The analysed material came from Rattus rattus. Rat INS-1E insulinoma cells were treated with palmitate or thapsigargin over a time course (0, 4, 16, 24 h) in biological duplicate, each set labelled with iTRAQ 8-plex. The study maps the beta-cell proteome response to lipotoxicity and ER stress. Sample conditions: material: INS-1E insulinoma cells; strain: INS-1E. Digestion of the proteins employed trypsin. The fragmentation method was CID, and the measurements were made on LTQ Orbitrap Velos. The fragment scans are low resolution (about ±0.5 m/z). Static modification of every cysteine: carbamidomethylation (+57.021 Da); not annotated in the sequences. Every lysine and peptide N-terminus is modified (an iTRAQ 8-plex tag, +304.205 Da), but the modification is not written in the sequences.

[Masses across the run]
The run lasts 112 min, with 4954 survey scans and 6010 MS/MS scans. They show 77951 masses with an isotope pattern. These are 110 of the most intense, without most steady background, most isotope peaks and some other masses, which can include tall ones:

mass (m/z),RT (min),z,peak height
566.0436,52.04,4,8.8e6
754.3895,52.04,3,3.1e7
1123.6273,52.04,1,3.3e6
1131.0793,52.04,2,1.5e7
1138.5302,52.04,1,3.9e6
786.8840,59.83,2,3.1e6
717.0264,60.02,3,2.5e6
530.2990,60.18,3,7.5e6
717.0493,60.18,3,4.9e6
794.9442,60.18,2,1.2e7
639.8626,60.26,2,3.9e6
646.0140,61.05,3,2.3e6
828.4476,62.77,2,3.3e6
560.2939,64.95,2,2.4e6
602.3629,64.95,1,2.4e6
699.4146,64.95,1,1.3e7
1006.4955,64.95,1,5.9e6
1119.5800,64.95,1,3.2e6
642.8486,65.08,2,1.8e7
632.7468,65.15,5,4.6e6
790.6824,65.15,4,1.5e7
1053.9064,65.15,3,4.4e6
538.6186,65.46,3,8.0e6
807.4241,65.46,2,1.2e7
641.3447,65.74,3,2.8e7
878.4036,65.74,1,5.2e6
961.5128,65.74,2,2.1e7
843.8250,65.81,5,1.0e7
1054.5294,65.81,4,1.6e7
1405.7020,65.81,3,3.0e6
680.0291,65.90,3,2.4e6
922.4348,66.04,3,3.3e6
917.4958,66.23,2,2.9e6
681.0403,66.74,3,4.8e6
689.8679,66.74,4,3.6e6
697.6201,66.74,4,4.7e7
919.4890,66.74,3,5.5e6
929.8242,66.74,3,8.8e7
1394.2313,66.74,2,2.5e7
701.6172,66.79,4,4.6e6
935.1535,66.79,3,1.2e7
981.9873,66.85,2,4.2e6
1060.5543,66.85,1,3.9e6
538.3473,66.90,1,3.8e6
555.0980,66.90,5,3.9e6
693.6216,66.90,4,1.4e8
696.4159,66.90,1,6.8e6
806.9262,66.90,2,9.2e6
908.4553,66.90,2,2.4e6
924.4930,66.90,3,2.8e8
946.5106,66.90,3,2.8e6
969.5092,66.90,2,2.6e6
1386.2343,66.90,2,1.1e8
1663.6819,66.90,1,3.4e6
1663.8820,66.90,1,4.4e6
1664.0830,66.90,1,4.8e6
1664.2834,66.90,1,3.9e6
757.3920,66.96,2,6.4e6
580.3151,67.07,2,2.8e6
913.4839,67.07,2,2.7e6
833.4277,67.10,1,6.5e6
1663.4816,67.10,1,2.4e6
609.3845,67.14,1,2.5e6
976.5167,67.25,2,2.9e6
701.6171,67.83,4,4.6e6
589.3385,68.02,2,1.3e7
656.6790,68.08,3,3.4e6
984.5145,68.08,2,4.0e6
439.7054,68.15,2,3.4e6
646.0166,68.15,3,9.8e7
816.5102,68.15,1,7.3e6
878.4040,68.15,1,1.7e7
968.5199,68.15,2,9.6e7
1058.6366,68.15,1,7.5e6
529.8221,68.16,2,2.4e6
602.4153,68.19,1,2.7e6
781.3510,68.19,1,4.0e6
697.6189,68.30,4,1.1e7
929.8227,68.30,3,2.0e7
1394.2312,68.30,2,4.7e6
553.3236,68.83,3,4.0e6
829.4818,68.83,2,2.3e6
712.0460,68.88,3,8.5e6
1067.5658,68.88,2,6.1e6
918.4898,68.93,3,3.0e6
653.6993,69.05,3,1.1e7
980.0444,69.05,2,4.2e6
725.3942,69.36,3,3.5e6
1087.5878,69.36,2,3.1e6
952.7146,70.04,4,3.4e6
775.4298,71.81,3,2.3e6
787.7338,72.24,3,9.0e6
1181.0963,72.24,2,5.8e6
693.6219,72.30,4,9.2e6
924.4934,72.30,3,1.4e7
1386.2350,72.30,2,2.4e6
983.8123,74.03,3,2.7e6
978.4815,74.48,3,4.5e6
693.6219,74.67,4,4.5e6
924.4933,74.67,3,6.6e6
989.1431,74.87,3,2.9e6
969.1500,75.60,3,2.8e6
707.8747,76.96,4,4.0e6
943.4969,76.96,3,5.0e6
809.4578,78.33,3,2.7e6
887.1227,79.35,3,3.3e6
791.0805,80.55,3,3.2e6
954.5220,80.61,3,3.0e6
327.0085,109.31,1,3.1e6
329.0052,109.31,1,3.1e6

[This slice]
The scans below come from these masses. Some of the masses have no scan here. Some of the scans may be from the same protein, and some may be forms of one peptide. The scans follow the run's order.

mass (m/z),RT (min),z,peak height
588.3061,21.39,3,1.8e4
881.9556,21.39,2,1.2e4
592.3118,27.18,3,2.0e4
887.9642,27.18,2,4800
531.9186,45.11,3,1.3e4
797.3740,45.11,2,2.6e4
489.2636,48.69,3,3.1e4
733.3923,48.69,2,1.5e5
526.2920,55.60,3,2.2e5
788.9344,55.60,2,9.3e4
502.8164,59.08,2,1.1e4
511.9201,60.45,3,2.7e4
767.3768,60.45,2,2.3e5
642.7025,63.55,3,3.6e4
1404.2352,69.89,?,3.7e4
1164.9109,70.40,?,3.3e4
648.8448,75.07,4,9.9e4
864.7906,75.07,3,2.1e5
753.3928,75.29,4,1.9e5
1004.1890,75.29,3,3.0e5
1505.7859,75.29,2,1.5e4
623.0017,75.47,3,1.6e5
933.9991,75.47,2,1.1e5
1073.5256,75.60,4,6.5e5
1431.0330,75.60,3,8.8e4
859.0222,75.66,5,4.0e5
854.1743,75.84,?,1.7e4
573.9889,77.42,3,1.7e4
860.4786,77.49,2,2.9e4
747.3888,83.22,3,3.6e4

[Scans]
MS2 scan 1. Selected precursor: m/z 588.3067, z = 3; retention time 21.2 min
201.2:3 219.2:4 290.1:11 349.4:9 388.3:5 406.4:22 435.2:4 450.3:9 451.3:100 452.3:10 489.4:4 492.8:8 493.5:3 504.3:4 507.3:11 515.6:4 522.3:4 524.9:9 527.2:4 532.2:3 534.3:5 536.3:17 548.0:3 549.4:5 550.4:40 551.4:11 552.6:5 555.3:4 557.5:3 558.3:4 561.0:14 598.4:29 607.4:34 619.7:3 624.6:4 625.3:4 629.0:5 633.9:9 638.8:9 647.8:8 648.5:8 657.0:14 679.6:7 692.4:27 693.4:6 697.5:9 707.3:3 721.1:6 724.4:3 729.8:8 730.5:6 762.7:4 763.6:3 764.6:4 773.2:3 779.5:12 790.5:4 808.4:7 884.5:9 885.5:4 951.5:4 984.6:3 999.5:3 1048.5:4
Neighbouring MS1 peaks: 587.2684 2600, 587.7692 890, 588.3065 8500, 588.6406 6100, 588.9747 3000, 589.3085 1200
Hits:
1) TTGQSN(deam)GDM(ox)VK - near certain, 98%
Protein: Microtubule-associated protein 7 (Map7, A0ABK0L9L9, Rattus norvegicus)
Peak labels: 349.4 -> y3^2; 406.4 -> b1; 435.2 -> y5^2; 451.3 -> y1; 452.3 -> y1 M+1; 489.4 -> b2-H2O; 492.8 -> y6^2; 507.3 -> b2; 524.9 -> b8-H2O^2; 536.3 -> y7^2 or a3; 550.4 -> y2; 551.4 -> y2 M+1; 598.4 -> b9-H2O^2; 607.4 -> b9^2; 629.0 -> y9^2; 657.0 -> b10^2; 692.4 -> b4; 693.4 -> b4 M+1; 697.5 -> y3; 779.5 -> b5; 951.5 -> b7; 984.6 -> y6; 1048.5 -> b8-H2O

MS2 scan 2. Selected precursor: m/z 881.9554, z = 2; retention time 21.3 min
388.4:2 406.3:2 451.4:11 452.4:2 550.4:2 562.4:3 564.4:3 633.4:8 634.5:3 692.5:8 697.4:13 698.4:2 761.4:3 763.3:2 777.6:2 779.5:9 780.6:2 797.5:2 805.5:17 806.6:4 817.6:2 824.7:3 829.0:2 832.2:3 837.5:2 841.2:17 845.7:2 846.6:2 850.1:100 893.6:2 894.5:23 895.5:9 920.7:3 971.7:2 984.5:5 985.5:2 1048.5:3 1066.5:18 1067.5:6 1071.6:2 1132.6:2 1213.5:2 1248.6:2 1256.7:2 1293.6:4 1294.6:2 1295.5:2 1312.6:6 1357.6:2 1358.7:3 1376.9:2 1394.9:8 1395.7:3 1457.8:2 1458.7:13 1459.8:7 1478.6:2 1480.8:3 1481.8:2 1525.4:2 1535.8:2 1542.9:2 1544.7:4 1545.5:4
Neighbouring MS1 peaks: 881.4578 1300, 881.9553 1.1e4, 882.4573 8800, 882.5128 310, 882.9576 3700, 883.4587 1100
The same neutral mass as scan 1, in a different charge state and at about the same time. Shared peaks include that scan's b1, b4, b5, y1, y2, y3 and y6.
Hits:
1) TTGQSN(deam)GDM(ox)VK - very likely, 95%
Protein: Microtubule-associated protein 7 (Map7, A0ABK0L9L9, Rattus norvegicus)
Peak labels: 406.3 -> b1; 451.4 -> y1; 452.4 -> y1 M+1; 550.4 -> y2; 564.4 -> b3; 692.5 -> b4; 697.4 -> y3; 698.4 -> y3 M+1; 761.4 -> b5-H2O; 779.5 -> b5; 780.6 -> b5 M+1; 894.5 -> b6; 895.5 -> b6 M+1; 984.5 -> y6; 985.5 -> y6 M+1; 1048.5 -> b8-H2O; 1066.5 -> b8; 1067.5 -> b8 M+1; 1071.6 -> y7; 1213.5 -> b9; 1256.7 -> y9; 1312.6 -> b10; 1357.6 -> y10; 1358.7 -> y10 M+1

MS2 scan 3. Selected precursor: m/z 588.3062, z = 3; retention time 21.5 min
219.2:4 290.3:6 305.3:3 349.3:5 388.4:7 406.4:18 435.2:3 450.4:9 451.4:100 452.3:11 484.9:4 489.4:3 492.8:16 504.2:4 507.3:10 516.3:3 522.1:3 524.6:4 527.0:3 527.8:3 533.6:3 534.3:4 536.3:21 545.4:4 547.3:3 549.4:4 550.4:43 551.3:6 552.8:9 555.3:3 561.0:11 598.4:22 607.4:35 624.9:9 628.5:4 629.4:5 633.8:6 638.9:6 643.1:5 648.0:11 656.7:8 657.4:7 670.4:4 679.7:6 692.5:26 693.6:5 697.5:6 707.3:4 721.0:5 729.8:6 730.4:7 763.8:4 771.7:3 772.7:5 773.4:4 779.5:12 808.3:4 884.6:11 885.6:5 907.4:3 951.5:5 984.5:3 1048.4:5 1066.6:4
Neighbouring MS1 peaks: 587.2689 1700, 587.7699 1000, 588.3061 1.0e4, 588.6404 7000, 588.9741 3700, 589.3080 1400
Same neutral mass as scan 2, in a different charge state and at about the same time. The peaks in common include scan 2's b1, b4, b5, b8, y1, y2, y3 and y6.
Hits:
1) TTGQSN(deam)GDM(ox)VK - near certain, 98%
Protein: Microtubule-associated protein 7 (Map7, A0ABK0L9L9, Rattus norvegicus)
Peak labels: 349.3 -> y3^2; 406.4 -> b1; 451.4 -> y1; 452.3 -> y1 M+1; 489.4 -> b2-H2O; 492.8 -> y6^2; 507.3 -> b2; 536.3 -> y7^2 or a3; 550.4 -> y2; 551.3 -> y2 M+1; 598.4 -> b9-H2O^2; 607.4 -> b9^2; 648.0 -> b10-H2O^2; 692.5 -> b4; 693.6 -> b4 M+1; 697.5 -> y3; 779.5 -> b5; 951.5 -> b7; 984.5 -> y6; 1066.6 -> b8

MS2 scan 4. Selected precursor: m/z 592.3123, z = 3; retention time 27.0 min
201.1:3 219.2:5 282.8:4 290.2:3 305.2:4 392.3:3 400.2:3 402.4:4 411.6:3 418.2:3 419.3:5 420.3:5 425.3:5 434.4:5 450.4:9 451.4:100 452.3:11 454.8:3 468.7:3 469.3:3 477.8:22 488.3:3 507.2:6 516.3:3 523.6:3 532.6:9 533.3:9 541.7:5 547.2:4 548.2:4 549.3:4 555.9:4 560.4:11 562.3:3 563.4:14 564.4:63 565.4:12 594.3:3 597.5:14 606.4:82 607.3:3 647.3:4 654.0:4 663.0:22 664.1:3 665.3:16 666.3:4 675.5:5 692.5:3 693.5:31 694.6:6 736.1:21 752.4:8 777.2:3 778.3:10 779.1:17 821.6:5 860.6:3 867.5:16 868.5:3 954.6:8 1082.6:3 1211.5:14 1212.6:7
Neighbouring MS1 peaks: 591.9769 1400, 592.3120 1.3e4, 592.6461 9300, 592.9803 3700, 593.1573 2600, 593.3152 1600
Hits:
1) SDSASDSQEIK - near certain, 99%
Protein: Glycylpeptide N-tetradecanoyltransferase (Nmt2, A0A8I5ZLL5, Rattus norvegicus)
Peak labels: 282.8 -> y2^2; 392.3 -> b1; 425.3 -> b6-H2O^2; 451.4 -> y1; 452.3 -> y1 M+1; 454.8 -> y5^2; 477.8 -> b7^2; 532.6 -> b8-H2O^2; 555.9 -> y7^2; 564.4 -> y2; 565.4 -> y2 M+1; 594.3 -> b3; 597.5 -> b9-H2O^2; 606.4 -> b9^2; 647.3 -> b4-H2O; 663.0 -> b10^2; 665.3 -> b4; 666.3 -> b4 M+1; 675.5 -> y3-H2O; 692.5 -> y10^2; 693.5 -> y3; 694.6 -> y3 M+1; 752.4 -> b5; 821.6 -> y4; 867.5 -> b6; 868.5 -> b6 M+1; 954.6 -> b7; 1082.6 -> b8; 1211.5 -> b9; 1212.6 -> b9 M+1

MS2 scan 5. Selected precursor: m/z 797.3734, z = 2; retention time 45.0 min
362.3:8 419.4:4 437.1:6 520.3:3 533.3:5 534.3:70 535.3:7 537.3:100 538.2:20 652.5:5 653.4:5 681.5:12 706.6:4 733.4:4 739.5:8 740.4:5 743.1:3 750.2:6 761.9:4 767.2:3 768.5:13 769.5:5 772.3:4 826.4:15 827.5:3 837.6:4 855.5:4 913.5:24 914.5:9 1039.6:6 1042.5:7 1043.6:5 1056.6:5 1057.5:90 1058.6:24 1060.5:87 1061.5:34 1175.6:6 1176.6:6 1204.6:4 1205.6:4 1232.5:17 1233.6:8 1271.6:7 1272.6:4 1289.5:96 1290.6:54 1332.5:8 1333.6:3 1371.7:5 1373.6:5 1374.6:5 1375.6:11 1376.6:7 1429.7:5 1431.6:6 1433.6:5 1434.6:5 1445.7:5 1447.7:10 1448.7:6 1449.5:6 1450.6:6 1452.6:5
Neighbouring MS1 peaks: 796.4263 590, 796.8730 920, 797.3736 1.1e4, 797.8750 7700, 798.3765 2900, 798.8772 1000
Hits:
1) GGDFSSSDFQSR - near certain, 99%
Protein: RNA binding motif protein 6 (Rbm6, A0A8I6A326, Rattus norvegicus)
Peak labels: 362.3 -> b1; 419.4 -> b2; 520.3 -> y4-NH3; 534.3 -> b3; 535.3 -> b3 M+1; 537.3 -> y4; 538.2 -> y4 M+1; 653.4 -> a4; 681.5 -> b4; 739.5 -> y6; 768.5 -> b5; 769.5 -> b5 M+1; 826.4 -> y7; 837.6 -> b6-H2O; 855.5 -> b6; 913.5 -> y8; 914.5 -> y8 M+1; 1039.6 -> b8-H2O; 1042.5 -> y9-H2O; 1043.6 -> y9-H2O M+1; 1057.5 -> b8; 1058.6 -> b8 M+1; 1060.5 -> y9; 1061.5 -> y9 M+1; 1175.6 -> y10; 1176.6 -> a9; 1204.6 -> b9; 1205.6 -> b9 M+1; 1232.5 -> y11; 1233.6 -> y11 M+1; 1332.5 -> b10; 1333.6 -> b10 M+1

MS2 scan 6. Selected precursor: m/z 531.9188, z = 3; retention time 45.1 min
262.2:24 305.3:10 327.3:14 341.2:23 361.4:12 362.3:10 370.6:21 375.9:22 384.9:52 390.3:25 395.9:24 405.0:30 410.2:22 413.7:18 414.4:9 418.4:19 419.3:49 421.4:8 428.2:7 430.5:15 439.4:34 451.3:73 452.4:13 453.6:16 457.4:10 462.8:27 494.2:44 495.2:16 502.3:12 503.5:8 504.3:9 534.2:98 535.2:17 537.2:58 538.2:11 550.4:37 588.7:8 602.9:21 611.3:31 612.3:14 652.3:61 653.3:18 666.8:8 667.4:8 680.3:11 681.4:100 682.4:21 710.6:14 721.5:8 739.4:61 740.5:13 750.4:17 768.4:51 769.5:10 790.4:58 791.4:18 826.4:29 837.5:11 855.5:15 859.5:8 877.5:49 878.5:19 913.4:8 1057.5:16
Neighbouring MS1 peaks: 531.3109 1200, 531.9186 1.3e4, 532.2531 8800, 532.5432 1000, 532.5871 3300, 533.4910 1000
The same neutral mass as scan 5, in a different charge state and at about the same time. The peaks in common include that scan's b4, b5, b6, b8, y4, y6, y7 and y8.
Hits:
1) GGDFSSSDFQSR - near certain, 99%
Protein: RNA binding motif protein 6 (Rbm6, A0A8I6A326, Rattus norvegicus)
Peak labels: 262.2 -> y2; 390.3 -> y3; 413.7 -> y7^2; 419.3 -> b2; 428.2 -> b6^2; 457.4 -> y8^2; 462.8 -> b7-H2O^2; 534.2 -> b3; 535.2 -> b3 M+1; 537.2 -> y4; 538.2 -> y4 M+1; 588.7 -> y10^2; 602.9 -> b9^2; 652.3 -> y5; 653.3 -> y5 M+1; 666.8 -> b10^2; 681.4 -> b4; 682.4 -> b4 M+1; 710.6 -> b11^2; 721.5 -> y6-H2O; 739.4 -> y6; 750.4 -> b5-H2O; 768.4 -> b5; 769.5 -> b5 M+1; 826.4 -> y7; 855.5 -> b6; 913.4 -> y8; 1057.5 -> b8

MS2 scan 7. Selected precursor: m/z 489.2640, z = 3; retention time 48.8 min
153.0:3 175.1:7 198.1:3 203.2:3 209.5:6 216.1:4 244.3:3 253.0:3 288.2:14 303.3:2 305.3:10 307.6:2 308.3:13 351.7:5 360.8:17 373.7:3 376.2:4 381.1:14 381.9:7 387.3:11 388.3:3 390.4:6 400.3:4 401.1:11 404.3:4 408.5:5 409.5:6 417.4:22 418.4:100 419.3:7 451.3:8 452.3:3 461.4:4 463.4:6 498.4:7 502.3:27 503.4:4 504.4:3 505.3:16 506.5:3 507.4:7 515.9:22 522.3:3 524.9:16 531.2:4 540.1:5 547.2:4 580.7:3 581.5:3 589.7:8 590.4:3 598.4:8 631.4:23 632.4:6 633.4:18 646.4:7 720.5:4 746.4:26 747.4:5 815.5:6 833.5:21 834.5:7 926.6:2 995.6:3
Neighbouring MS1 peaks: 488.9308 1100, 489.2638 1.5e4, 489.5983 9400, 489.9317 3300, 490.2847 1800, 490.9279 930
Hits:
1) LSQSDEDVIR - near certain, 99%
Protein: WD repeat-containing protein 26 (Wdr26, A0A8L2Q1C0, Rattus norvegicus)
Peak labels: 175.1 -> y1; 288.2 -> y2; 360.8 -> b4^2; 373.7 -> y6^2; 387.3 -> y3; 388.3 -> y3 M+1; 390.4 -> a1; 417.4 -> y7^2; 418.4 -> b1 or b5^2; 502.3 -> y4; 503.4 -> y4 M+1; 505.3 -> b2; 515.9 -> y9-H2O^2; 524.9 -> y9^2; 589.7 -> b8^2; 631.4 -> y5; 632.4 -> y5 M+1; 633.4 -> b3; 646.4 -> b9^2; 720.5 -> b4; 746.4 -> y6; 747.4 -> y6 M+1; 833.5 -> y7; 834.5 -> y7 M+1

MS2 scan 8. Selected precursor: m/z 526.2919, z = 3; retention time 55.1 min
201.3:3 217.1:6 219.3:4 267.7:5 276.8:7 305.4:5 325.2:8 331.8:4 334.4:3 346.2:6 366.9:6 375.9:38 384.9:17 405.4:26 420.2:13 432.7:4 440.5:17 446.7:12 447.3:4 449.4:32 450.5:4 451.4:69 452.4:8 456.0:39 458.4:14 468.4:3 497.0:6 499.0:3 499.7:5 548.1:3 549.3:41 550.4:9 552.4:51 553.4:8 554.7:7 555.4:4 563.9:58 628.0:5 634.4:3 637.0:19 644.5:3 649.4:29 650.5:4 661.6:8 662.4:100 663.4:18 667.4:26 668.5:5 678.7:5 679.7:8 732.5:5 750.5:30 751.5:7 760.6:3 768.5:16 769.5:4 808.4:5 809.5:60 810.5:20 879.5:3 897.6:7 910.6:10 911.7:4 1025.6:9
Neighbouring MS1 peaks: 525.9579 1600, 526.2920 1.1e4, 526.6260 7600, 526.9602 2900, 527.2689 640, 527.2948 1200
Hits:
1) DELFTDTK - near certain, 99%
Protein: Carnitine O-palmitoyltransferase 2, mitochondrial (Cpt2, P18886, Rattus norvegicus)
Peak labels: 276.8 -> y2^2; 334.4 -> y3^2; 375.9 -> y4-H2O^2; 384.9 -> y4^2; 405.4 -> b4^2; 420.2 -> b1; 446.7 -> b5-H2O^2; 449.4 -> y5-H2O^2; 451.4 -> y1; 452.4 -> y1 M+1; 456.0 -> b5^2; 458.4 -> y5^2; 549.3 -> b2; 550.4 -> b2 M+1; 552.4 -> y2; 553.4 -> y2 M+1; 563.9 -> b7^2; 634.4 -> a3; 644.5 -> b3-H2O; 649.4 -> y3-H2O; 662.4 -> b3; 663.4 -> b3 M+1; 667.4 -> y3; 668.5 -> y3 M+1; 750.5 -> y4-H2O; 768.5 -> y4; 769.5 -> y4 M+1; 809.5 -> b4; 810.5 -> b4 M+1; 910.6 -> b5; 911.7 -> b5 M+1; 1025.6 -> b6

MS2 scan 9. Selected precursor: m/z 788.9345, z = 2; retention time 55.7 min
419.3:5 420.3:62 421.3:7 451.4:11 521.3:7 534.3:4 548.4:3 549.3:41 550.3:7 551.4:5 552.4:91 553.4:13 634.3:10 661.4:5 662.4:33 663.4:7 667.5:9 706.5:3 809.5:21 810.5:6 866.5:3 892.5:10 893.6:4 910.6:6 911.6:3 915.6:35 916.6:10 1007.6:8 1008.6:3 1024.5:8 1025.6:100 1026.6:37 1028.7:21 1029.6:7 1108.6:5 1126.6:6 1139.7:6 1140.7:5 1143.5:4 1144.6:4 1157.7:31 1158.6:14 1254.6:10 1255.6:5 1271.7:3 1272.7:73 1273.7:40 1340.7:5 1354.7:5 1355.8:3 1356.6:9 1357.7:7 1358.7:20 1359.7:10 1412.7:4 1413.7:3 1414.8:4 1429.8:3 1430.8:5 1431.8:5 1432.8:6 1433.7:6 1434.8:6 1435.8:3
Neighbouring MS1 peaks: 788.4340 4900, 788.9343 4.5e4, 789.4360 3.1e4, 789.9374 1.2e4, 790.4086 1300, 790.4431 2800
The same neutral mass as scan 8, in a different charge state. Recurring here: scan 8's b2, b3, b4, b5, b6, y1, y2 and y3.
Hits:
1) DELFTDTK - near certain, 99%
Protein: Carnitine O-palmitoyltransferase 2, mitochondrial (Cpt2, P18886, Rattus norvegicus)
Peak labels: 420.3 -> b1; 421.3 -> b1 M+1; 451.4 -> y1; 521.3 -> a2; 549.3 -> b2; 550.3 -> b2 M+1; 552.4 -> y2; 553.4 -> y2 M+1; 634.3 -> a3; 662.4 -> b3; 663.4 -> b3 M+1; 667.5 -> y3; 809.5 -> b4; 810.5 -> b4 M+1; 892.5 -> b5-H2O; 893.6 -> b5-H2O M+1; 910.6 -> b5; 911.6 -> b5 M+1; 915.6 -> y5; 916.6 -> y5 M+1; 1007.6 -> b6-H2O; 1008.6 -> b6-H2O M+1; 1025.6 -> b6; 1026.6 -> b6 M+1; 1028.7 -> y6; 1029.6 -> y6 M+1; 1108.6 -> b7-H2O; 1126.6 -> b7; 1139.7 -> y7-H2O; 1157.7 -> y7; 1158.6 -> y7 M+1

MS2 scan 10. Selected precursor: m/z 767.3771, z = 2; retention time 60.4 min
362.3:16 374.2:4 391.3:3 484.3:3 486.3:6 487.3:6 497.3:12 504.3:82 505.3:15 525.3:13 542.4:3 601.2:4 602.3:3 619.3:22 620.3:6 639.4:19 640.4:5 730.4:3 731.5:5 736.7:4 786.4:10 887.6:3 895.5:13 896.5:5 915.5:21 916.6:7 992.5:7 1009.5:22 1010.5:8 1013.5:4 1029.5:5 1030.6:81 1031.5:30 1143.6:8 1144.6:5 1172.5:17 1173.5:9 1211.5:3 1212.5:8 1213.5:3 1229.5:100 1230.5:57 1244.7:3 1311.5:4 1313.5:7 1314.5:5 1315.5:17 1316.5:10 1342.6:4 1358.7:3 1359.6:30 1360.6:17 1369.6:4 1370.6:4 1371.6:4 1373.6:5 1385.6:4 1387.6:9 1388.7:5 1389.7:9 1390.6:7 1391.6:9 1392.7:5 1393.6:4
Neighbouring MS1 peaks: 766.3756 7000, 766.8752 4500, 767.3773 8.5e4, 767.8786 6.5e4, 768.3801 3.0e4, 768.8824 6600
Hits:
1) GYNFEDLTDR - near certain, 99%
Protein: WD repeat-containing protein 26 (Wdr26, A0A8L2Q1C0, Rattus norvegicus)
Peak labels: 362.3 -> b1; 374.2 -> y3-NH3; 391.3 -> y3; 486.3 -> y4-H2O; 497.3 -> a2; 504.3 -> y4; 525.3 -> b2; 619.3 -> y5; 620.3 -> y5 M+1; 639.4 -> b3; 640.4 -> b3 M+1; 730.4 -> y6-H2O; 786.4 -> b4; 887.6 -> a5; 895.5 -> y7; 896.5 -> y7 M+1; 915.5 -> b5; 916.6 -> b5 M+1; 992.5 -> y8-NH3; 1009.5 -> y8; 1010.5 -> y8 M+1; 1013.5 -> b6-NH3; 1030.6 -> b6; 1031.5 -> b6 M+1; 1143.6 -> b7; 1144.6 -> b7 M+1; 1172.5 -> y9; 1173.5 -> y9 M+1; 1244.7 -> b8; 1342.6 -> b9-NH3; 1359.6 -> b9; 1360.6 -> b9 M+1

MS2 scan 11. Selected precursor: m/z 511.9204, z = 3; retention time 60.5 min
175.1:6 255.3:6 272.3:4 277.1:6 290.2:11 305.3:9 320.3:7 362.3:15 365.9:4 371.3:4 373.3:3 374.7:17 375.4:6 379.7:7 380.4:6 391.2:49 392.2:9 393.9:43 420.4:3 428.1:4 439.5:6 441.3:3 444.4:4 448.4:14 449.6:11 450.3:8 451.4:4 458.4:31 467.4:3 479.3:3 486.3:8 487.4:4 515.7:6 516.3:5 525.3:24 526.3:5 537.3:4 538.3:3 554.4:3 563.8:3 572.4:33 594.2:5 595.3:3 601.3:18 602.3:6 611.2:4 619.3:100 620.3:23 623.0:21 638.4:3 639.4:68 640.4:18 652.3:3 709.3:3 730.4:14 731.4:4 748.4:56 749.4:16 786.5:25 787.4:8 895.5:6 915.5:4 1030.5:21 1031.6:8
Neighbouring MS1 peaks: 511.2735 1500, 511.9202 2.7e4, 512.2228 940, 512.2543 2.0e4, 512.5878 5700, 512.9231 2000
The same neutral mass as scan 10, in a different charge state and at about the same time. The peaks in common include that scan's b2, b3, b4, b5, b6, y3, y5 and y7.
Hits:
1) GYNFEDLTDR - near certain, 99%
Protein: WD repeat-containing protein 26 (Wdr26, A0A8L2Q1C0, Rattus norvegicus)
Peak labels: 175.1 -> y1; 272.3 -> y2-H2O; 290.2 -> y2; 362.3 -> b1; 374.7 -> y6^2; 391.2 -> y3; 392.2 -> y3 M+1; 393.9 -> b4^2; 448.4 -> y7^2; 458.4 -> b5^2; 486.3 -> y4-H2O; 525.3 -> b2; 526.3 -> b2 M+1; 572.4 -> b7^2; 601.3 -> y5-H2O; 619.3 -> y5; 620.3 -> y5 M+1; 623.0 -> b8^2; 639.4 -> b3; 640.4 -> b3 M+1; 730.4 -> y6-H2O; 731.4 -> y6-H2O M+1; 748.4 -> y6; 749.4 -> y6 M+1; 786.5 -> b4; 787.4 -> b4 M+1; 895.5 -> y7; 915.5 -> b5; 1030.5 -> b6; 1031.6 -> b6 M+1

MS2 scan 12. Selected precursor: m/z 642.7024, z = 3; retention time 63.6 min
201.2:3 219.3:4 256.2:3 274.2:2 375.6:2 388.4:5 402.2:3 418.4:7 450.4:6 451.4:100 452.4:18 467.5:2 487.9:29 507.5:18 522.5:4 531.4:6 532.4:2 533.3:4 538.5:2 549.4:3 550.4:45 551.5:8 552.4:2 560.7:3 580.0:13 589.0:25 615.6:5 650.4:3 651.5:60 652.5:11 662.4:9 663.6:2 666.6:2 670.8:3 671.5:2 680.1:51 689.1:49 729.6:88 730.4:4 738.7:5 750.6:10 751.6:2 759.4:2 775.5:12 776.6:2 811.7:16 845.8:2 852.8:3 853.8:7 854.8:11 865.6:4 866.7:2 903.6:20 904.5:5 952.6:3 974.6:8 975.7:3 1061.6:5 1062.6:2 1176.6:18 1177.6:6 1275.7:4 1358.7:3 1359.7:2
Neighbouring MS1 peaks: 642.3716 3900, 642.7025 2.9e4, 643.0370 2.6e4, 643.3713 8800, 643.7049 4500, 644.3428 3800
Hits:
1) LDELQASDVTVK - near certain, 99%
Protein: Nucleoprotein TPR (Tpr, A0A8L2UNA6, Rattus norvegicus)
Peak labels: 418.4 -> b1; 451.4 -> y1; 452.4 -> y1 M+1; 487.9 -> b6^2; 522.5 -> b7-H2O^2; 531.4 -> b7^2; 533.3 -> b2; 550.4 -> y2; 551.5 -> y2 M+1; 580.0 -> b8-H2O^2; 589.0 -> b8^2; 651.5 -> y3; 652.5 -> y3 M+1; 662.4 -> b3; 663.6 -> b3 M+1; 680.1 -> b10-H2O^2; 689.1 -> b10^2; 729.6 -> b11-H2O^2; 738.7 -> b11^2; 750.6 -> y4; 751.6 -> y4 M+1; 775.5 -> b4; 776.6 -> b4 M+1; 865.6 -> y5; 866.7 -> y5 M+1; 903.6 -> b5; 904.5 -> b5 M+1; 952.6 -> y6; 974.6 -> b6; 975.7 -> b6 M+1; 1061.6 -> b7; 1062.6 -> b7 M+1; 1176.6 -> b8; 1177.6 -> b8 M+1; 1275.7 -> b9

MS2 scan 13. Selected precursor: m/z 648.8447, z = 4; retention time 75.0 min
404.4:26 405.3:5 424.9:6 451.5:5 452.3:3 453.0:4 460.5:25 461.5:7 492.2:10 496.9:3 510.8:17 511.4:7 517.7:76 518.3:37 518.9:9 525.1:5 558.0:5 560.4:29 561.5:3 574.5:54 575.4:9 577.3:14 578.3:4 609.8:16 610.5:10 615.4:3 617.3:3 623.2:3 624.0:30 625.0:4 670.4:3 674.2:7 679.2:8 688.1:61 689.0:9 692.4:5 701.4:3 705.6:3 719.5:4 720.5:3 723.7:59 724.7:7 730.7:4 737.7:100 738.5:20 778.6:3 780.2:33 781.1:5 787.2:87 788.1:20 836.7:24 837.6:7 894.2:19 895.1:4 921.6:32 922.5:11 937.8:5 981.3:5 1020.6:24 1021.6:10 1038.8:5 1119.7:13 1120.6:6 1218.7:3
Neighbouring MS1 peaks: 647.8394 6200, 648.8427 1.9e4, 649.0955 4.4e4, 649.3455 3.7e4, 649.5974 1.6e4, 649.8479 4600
Hits:
1) VIDSSDVVVQVLDARDPM(ox)GTR - near certain, 99%
Protein: Nucleolar GTP-binding protein 2 (Gnl2, F7ENI9, Rattus norvegicus)
Peak labels: 404.4 -> b1; 405.3 -> b1 M+1; 424.9 -> y7^2; 460.5 -> y8^2; 492.2 -> y13^3; 560.4 -> b8^2 or y5-NH3; 574.5 -> y10^2; 577.3 -> y5; 578.3 -> y5 M+1; 624.0 -> y11^2; 688.1 -> y12^2; 692.4 -> y6; 701.4 -> b4-H2O; 719.5 -> b4; 723.7 -> b11^2; 737.7 -> y13^2; 780.2 -> b12^2; 787.2 -> y14^2; 836.7 -> y15^2; 894.2 -> y16^2; 921.6 -> b6; 922.5 -> b6 M+1; 937.8 -> y17^2; 981.3 -> y18^2; 1020.6 -> b7; 1021.6 -> b7 M+1; 1038.8 -> y19^2; 1119.7 -> b8; 1120.6 -> b8 M+1; 1218.7 -> b9

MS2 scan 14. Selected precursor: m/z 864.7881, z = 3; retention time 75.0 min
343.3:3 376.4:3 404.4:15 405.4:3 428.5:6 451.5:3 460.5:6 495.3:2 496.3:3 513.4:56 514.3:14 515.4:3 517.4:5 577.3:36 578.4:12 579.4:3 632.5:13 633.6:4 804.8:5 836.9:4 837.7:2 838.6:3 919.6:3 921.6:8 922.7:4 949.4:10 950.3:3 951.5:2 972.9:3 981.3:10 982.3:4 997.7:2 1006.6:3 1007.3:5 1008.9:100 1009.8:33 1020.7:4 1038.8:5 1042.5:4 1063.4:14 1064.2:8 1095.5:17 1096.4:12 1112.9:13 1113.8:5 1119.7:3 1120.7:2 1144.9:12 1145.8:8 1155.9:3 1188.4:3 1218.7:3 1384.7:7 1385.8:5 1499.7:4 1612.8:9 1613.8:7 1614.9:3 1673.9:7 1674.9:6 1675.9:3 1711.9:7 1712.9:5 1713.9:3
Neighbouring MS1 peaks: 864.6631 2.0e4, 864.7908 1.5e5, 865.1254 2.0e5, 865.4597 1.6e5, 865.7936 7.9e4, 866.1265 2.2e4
The same neutral mass as scan 13, in a different charge state and at about the same time. Recurring here: that scan's b6, b7, b8, b9, y5, y8^2, y18^2 and y19^2.
Hits:
1) VIDSSDVVVQVLDARDPM(ox)GTR - near certain, 99%
Protein: Nucleolar GTP-binding protein 2 (Gnl2, F7ENI9, Rattus norvegicus)
Peak labels: 376.4 -> a1; 404.4 -> b1; 405.4 -> b1 M+1; 460.5 -> y8^2; 517.4 -> b2; 577.3 -> y5; 578.4 -> y5 M+1; 632.5 -> b3; 633.6 -> b3 M+1; 919.6 -> y8; 921.6 -> b6; 922.7 -> b6 M+1; 981.3 -> y18^2; 1008.9 -> b16^2; 1020.7 -> b7; 1038.8 -> y19^2; 1095.5 -> y20^2; 1119.7 -> b8; 1120.7 -> b8 M+1; 1218.7 -> b9; 1673.9 -> b13; 1674.9 -> b13 M+1

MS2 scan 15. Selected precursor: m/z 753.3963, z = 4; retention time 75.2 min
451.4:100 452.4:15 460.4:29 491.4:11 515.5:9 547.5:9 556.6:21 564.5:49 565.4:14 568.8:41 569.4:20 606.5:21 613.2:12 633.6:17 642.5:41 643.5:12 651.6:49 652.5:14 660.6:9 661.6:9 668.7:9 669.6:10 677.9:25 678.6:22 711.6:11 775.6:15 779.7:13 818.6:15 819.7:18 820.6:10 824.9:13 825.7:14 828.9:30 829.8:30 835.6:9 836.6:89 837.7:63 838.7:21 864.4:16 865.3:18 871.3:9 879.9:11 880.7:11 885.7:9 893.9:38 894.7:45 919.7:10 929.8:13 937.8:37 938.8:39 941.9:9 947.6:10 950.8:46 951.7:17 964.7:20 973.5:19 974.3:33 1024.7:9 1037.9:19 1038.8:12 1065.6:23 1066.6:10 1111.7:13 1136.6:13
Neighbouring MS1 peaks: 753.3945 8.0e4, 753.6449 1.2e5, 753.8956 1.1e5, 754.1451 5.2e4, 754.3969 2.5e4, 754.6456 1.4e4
Hits:
1) SVDETTQAM(ox)AFDGIIFQGQSLK - near certain, 99%
Protein: Splicing factor U2AF subunit (U2af2, F2Z3T9, Rattus norvegicus)
Peak labels: 451.4 -> y1; 452.4 -> y1 M+1; 491.4 -> b2; 547.5 -> y2-NH3; 556.6 -> y7^2; 564.5 -> y2; 565.4 -> y2 M+1; 606.5 -> b3; 651.6 -> y3; 652.5 -> y3 M+1; 669.6 -> y9^2; 779.7 -> y4; 818.6 -> y5-H2O or b5-H2O; 836.6 -> y5; 893.9 -> b14^2; 947.6 -> y6-NH3; 950.8 -> b15^2; 964.7 -> y6; 1037.9 -> y16^2; 1065.6 -> b7; 1066.6 -> b7 M+1; 1111.7 -> y7; 1136.6 -> b8

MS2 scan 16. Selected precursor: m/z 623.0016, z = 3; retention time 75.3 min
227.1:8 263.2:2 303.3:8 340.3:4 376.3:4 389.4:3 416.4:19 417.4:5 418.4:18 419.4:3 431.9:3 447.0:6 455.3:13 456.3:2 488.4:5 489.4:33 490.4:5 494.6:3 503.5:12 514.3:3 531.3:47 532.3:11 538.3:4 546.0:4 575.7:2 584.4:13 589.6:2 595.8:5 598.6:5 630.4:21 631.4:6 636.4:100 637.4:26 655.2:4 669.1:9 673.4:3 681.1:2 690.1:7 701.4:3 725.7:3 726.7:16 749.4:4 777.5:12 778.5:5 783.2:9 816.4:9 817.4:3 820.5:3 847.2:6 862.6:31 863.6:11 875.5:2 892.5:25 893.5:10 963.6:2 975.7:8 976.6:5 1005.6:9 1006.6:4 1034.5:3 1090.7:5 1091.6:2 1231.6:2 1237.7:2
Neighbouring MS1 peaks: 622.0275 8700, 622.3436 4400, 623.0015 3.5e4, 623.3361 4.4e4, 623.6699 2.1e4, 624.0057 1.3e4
Hits:
1) IAFPELDM(ox)VDLQR - near certain, 99%
Protein: Haloacid dehalogenase like hydrolase domain containing 5 (Hdhd5, D3ZQB6, Rattus norvegicus)
Peak labels: 303.3 -> y2; 389.4 -> y6^2; 416.4 -> y3; 417.4 -> y3 M+1; 418.4 -> b1; 419.4 -> b1 M+1; 447.0 -> y7^2; 488.4 -> b6^2; 489.4 -> b2; 490.4 -> b2 M+1; 503.5 -> y8^2; 514.3 -> y4-NH3; 531.3 -> y4; 532.3 -> y4 M+1; 546.0 -> b7^2; 630.4 -> y5; 631.4 -> y5 M+1; 636.4 -> b3; 637.4 -> b3 M+1; 669.1 -> b9^2; 690.1 -> y11^2; 726.7 -> b10^2; 777.5 -> y6; 778.5 -> y6 M+1; 783.2 -> b11^2; 847.2 -> b12^2; 862.6 -> b5; 863.6 -> b5 M+1; 875.5 -> y7-NH3; 892.5 -> y7; 893.5 -> y7 M+1; 975.7 -> b6; 976.6 -> b6 M+1; 1005.6 -> y8; 1006.6 -> y8 M+1; 1090.7 -> b7; 1091.6 -> b7 M+1; 1231.6 -> y10; 1237.7 -> b8

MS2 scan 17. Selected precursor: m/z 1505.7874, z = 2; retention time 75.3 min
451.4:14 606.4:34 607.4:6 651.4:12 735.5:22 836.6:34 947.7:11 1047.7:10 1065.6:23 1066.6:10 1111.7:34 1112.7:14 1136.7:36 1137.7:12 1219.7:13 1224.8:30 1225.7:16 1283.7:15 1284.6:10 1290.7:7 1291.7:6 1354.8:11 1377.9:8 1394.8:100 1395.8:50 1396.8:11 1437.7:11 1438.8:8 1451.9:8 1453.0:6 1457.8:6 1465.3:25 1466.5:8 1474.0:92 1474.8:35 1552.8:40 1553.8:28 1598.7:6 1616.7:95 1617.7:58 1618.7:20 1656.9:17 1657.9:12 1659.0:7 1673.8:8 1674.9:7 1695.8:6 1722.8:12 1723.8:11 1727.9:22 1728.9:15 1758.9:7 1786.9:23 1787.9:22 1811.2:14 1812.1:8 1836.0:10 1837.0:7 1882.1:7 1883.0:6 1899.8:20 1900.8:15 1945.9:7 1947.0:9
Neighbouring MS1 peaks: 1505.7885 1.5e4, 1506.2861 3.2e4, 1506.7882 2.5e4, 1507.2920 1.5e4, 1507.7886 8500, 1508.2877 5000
The same neutral mass as scan 15, at another charge and at about the same time. Shared peaks include scan 15's b3, b7, b8, y1, y3, y5 and y7.
Hits:
1) SVDETTQAM(ox)AFDGIIFQGQSLK - near certain, 99%
Protein: Splicing factor U2AF subunit (U2af2, F2Z3T9, Rattus norvegicus)
Peak labels: 451.4 -> y1; 606.4 -> b3; 607.4 -> b3 M+1; 651.4 -> y3; 735.5 -> b4; 836.6 -> y5; 947.7 -> y6-NH3; 1047.7 -> b7-H2O; 1065.6 -> b7; 1066.6 -> b7 M+1; 1111.7 -> y7; 1112.7 -> y7 M+1; 1136.7 -> b8; 1137.7 -> b8 M+1; 1224.8 -> y8; 1225.7 -> y8 M+1; 1283.7 -> b9; 1284.6 -> b9 M+1; 1354.8 -> b10; 1377.9 -> y10-NH3; 1394.8 -> y10; 1395.8 -> y10 M+1; 1598.7 -> b12-H2O; 1616.7 -> b12; 1617.7 -> b12 M+1; 1656.9 -> y12; 1657.9 -> y12 M+1; 1673.8 -> b13; 1674.9 -> b13 M+1; 1727.9 -> y13; 1728.9 -> y13 M+1; 1758.9 -> a14; 1786.9 -> b14; 1787.9 -> b14 M+1; 1882.1 -> b15-H2O

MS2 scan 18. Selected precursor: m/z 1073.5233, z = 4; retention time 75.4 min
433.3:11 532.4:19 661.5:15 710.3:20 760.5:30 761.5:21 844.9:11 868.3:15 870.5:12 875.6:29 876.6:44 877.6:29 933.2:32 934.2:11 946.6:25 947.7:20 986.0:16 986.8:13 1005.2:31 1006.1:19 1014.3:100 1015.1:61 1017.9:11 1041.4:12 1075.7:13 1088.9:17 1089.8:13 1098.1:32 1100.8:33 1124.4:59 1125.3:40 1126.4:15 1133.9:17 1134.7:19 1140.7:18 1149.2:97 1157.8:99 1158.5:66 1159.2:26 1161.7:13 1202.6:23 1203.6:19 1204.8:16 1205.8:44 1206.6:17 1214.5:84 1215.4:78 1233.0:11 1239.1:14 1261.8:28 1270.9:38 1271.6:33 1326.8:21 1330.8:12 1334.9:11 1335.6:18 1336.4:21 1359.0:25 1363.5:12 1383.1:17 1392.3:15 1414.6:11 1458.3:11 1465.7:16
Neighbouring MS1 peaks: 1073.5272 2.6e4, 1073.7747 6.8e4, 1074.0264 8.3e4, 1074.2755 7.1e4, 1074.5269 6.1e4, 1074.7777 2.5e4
Hits:
1) QVEVDAQQCM(ox)LEILDTAGTEQFTAMRDLYM(diox)K - likely, 75%
2) QVEVDAQQCM(ox)LEILDTAGTEQFTAM(diox)RDLYMK - long shot, 10%
Protein: Ras-related protein Rap-1b (Rap1b, Q62636, Rattus norvegicus)
Peak labels (first sequence): 433.3 -> b1; 532.4 -> b2; 661.5 -> b3; 760.5 -> b4; 870.5 -> y11^2; 875.6 -> b5; 876.6 -> b12^2; 933.2 -> b13^2; 946.6 -> b6; 1014.3 -> y14^2; 1124.4 -> b17-H2O^2; 1157.8 -> y17^2; 1161.7 -> y6; 1202.6 -> b8; 1203.6 -> b8 M+1; 1214.5 -> y18^2; 1270.9 -> y19^2; 1335.6 -> y20^2; 1414.6 -> b22^2; 1465.7 -> y22^2

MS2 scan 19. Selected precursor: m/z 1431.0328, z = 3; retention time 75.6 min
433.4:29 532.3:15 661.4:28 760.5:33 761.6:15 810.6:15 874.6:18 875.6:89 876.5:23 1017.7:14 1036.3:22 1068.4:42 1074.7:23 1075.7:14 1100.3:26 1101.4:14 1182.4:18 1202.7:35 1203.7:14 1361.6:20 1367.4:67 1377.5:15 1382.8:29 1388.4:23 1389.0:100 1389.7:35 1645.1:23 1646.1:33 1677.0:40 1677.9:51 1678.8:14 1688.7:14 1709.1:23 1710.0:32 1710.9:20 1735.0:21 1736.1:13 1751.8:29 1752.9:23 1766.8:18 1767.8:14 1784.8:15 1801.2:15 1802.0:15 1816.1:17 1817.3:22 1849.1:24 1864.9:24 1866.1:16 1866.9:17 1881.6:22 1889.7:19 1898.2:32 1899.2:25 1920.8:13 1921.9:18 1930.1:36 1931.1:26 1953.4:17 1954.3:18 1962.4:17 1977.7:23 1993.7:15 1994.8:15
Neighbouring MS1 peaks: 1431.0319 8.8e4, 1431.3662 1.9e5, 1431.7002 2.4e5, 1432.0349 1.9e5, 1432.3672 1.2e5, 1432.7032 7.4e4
Hits:
1) QVEVDAQQCMLEILDTAGTEQFTAM(diox)RDLYM(ox)K - long shot, 20%
2) QVEVDAQQCM(ox)LEILDTAGTEQFTAM(diox)RDLYMK - long shot, 10%
3) QVEVDAQQCM(ox)LEILDTAGTEQFTAMRDLYM(diox)K - long shot, 5%
Protein: Ras-related protein Rap-1b (Rap1b, Q62636, Rattus norvegicus), if the peptide is right
Peak labels (first sequence): 433.4 -> b1 or y1-H2O; 532.3 -> b2; 661.4 -> b3; 760.5 -> b4; 874.6 -> y4; 875.6 -> b5; 876.5 -> b5 M+1; 1074.7 -> b7; 1075.7 -> b7 M+1; 1202.7 -> b8; 1203.7 -> b8 M+1; 1709.1 -> y26^2; 1766.8 -> y27^2; 1816.1 -> y28^2; 1849.1 -> b13; 1930.1 -> y30^2

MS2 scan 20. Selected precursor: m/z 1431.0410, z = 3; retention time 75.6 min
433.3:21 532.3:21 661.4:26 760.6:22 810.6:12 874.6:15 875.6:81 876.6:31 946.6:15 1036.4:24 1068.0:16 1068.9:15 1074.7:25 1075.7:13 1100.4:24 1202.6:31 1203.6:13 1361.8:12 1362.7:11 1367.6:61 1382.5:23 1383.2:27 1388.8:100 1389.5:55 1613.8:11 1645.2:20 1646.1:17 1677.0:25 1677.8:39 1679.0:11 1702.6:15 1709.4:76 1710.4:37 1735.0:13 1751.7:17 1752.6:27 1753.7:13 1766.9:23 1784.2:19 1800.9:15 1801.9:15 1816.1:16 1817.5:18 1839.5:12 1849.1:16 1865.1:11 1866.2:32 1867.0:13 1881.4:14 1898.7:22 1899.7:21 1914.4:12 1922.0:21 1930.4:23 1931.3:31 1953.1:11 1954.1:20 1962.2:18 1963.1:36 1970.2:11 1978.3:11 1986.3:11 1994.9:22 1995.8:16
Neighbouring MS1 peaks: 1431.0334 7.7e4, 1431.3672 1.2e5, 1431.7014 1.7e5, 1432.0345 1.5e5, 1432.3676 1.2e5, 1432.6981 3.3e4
Hits:
1) QVEVDAQQCM(ox)LEILDTAGTEQFTAMRDLYM(diox)K - long shot, 20%
2) QVEVDAQQCM(ox)LEILDTAGTEQFTAM(diox)RDLYMK - long shot, 10%
3) QVEVDAQQCMLEILDTAGTEQFTAM(diox)RDLYM(ox)K - long shot, 5%
Protein: Ras-related protein Rap-1b (Rap1b, Q62636, Rattus norvegicus), if the peptide is right
Peak labels (first sequence): 433.3 -> b1; 532.3 -> b2; 661.4 -> b3; 760.6 -> b4; 875.6 -> b5; 876.6 -> b5 M+1; 946.6 -> b6; 1074.7 -> b7; 1075.7 -> b7 M+1; 1100.4 -> y16^2; 1202.6 -> b8; 1203.6 -> b8 M+1; 1816.1 -> y28^2; 1839.5 -> b29^2; 1865.1 -> b13; 1930.4 -> y30^2

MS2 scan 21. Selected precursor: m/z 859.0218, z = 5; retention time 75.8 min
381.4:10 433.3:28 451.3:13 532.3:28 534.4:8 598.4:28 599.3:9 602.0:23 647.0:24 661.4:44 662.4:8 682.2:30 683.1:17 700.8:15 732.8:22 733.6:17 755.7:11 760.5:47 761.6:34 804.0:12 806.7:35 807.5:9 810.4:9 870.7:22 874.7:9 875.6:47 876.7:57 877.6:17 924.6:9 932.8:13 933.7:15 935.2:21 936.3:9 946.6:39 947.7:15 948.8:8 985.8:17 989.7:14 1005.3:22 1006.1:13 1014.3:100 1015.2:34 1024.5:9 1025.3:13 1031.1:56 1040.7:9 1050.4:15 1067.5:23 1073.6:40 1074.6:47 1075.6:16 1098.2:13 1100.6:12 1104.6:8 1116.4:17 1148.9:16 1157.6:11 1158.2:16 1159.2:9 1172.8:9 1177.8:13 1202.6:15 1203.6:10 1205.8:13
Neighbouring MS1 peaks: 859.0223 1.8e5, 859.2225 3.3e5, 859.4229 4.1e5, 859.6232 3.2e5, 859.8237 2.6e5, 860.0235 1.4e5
Hits:
1) QVEVDAQQCM(ox)LEILDTAGTEQFTAMRDLYM(diox)K - likely, 70%
2) QVEVDAQQCM(ox)LEILDTAGTEQFTAM(diox)RDLYMK - long shot, 15%
Protein: Ras-related protein Rap-1b (Rap1b, Q62636, Rattus norvegicus)
Peak labels (first sequence): 433.3 -> b1; 451.3 -> y1; 532.3 -> b2; 647.0 -> y7^2; 661.4 -> b3; 662.4 -> b3 M+1; 760.5 -> b4; 806.7 -> y10^2; 870.7 -> y11^2; 875.6 -> b5; 876.7 -> b12^2; 935.2 -> y12^2; 946.6 -> b6; 947.7 -> b6 M+1; 1014.3 -> y14^2; 1073.6 -> y24^3; 1074.6 -> b7; 1075.6 -> b7 M+1; 1157.6 -> y17^2; 1202.6 -> b8; 1203.6 -> b8 M+1

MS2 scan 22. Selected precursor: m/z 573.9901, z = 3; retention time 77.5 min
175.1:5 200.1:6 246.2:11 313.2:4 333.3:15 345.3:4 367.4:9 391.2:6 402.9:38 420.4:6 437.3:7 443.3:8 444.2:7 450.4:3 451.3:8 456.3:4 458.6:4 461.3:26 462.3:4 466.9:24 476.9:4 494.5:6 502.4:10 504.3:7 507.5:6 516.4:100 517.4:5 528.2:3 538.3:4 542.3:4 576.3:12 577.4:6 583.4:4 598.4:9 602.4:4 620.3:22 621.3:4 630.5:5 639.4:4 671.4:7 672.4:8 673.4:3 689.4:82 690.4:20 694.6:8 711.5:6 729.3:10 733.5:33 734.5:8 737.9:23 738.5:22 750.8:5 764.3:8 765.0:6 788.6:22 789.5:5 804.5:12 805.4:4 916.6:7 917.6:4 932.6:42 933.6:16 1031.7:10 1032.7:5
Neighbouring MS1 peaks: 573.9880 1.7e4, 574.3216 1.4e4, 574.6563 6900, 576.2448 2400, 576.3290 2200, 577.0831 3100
Hits:
1) RDLDPNAGRFVR - very likely, 90%
Protein: Protein unc-119 homolog A (Unc119, Q62885, Rattus norvegicus)
Peak labels: 175.1 -> y1; 402.9 -> b4^2; 451.3 -> b5^2; 461.3 -> b1; 462.3 -> b1 M+1; 516.4 -> y9^2; 576.3 -> b2; 630.5 -> y11^2; 671.4 -> b3-H2O; 672.4 -> b3-NH3; 673.4 -> b3-NH3 M+1; 689.4 -> b3; 690.4 -> b3 M+1; 804.5 -> b4; 805.4 -> b4 M+1

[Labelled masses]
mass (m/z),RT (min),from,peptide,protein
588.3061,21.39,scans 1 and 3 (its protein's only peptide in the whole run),TTGQSN(deam)GDM(ox)VK,Map7 (rests on one peptide)
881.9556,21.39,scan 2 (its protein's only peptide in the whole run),TTGQSN(deam)GDM(ox)VK,Map7 (rests on one peptide)
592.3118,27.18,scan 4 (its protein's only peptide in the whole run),SDSASDSQEIK,Nmt2 (rests on one peptide)
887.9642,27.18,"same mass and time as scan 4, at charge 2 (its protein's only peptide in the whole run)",SDSASDSQEIK,Nmt2 (rests on one peptide)
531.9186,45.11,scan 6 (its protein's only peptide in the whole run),GGDFSSSDFQSR,Rbm6 (rests on one peptide)
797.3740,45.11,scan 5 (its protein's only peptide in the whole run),GGDFSSSDFQSR,Rbm6 (rests on one peptide)
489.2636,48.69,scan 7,LSQSDEDVIR,Wdr26
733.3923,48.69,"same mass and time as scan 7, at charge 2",LSQSDEDVIR,Wdr26
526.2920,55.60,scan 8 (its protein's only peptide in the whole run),DELFTDTK,Cpt2 (rests on one peptide)
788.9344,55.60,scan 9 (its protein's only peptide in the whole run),DELFTDTK,Cpt2 (rests on one peptide)
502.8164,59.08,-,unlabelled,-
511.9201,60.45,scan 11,GYNFEDLTDR,Wdr26
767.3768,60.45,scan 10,GYNFEDLTDR,Wdr26
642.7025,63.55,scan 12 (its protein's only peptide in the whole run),LDELQASDVTVK,Tpr (rests on one peptide)
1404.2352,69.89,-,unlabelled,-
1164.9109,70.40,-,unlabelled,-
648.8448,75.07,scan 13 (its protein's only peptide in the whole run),VIDSSDVVVQVLDARDPM(ox)GTR,Gnl2 (rests on one peptide)
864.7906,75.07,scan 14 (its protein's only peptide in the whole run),VIDSSDVVVQVLDARDPM(ox)GTR,Gnl2 (rests on one peptide)
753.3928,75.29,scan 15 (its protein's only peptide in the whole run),SVDETTQAM(ox)AFDGIIFQGQSLK,U2af2 (rests on one peptide)
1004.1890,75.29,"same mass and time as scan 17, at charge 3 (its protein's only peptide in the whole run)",SVDETTQAM(ox)AFDGIIFQGQSLK,U2af2 (rests on one peptide)
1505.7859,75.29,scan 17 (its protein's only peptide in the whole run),SVDETTQAM(ox)AFDGIIFQGQSLK,U2af2 (rests on one peptide)
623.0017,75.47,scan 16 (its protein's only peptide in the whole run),IAFPELDM(ox)VDLQR,Hdhd5 (rests on one peptide)
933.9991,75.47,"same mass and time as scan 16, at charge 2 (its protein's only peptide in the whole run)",IAFPELDM(ox)VDLQR,Hdhd5 (rests on one peptide)
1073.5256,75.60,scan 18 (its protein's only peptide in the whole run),QVEVDAQQCM(ox)LEILDTAGTEQFTAMRDLYM(diox)K (site uncertain),Rap1b (rests on one peptide)
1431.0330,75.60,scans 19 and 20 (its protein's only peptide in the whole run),QVEVDAQQCM(ox)LEILDTAGTEQFTAMRDLYM(diox)K (only a guess),"Rap1b, if the peptide is right (rests on one peptide)"
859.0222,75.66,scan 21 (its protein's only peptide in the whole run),QVEVDAQQCM(ox)LEILDTAGTEQFTAMRDLYM(diox)K (site uncertain),Rap1b (rests on one peptide)
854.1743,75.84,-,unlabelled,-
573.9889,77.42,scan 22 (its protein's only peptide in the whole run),RDLDPNAGRFVR,Unc119 (rests on one peptide)
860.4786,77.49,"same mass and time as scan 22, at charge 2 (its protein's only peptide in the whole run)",RDLDPNAGRFVR,Unc119 (rests on one peptide)
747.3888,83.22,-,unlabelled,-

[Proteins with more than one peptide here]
- Scans 7, 10 and 11: 2 peptides of WD repeat-containing protein 26 (Wdr26, A0A8L2Q1C0, Rattus norvegicus). These scans cover residues 185-194 and 576-585 of its 726 residues.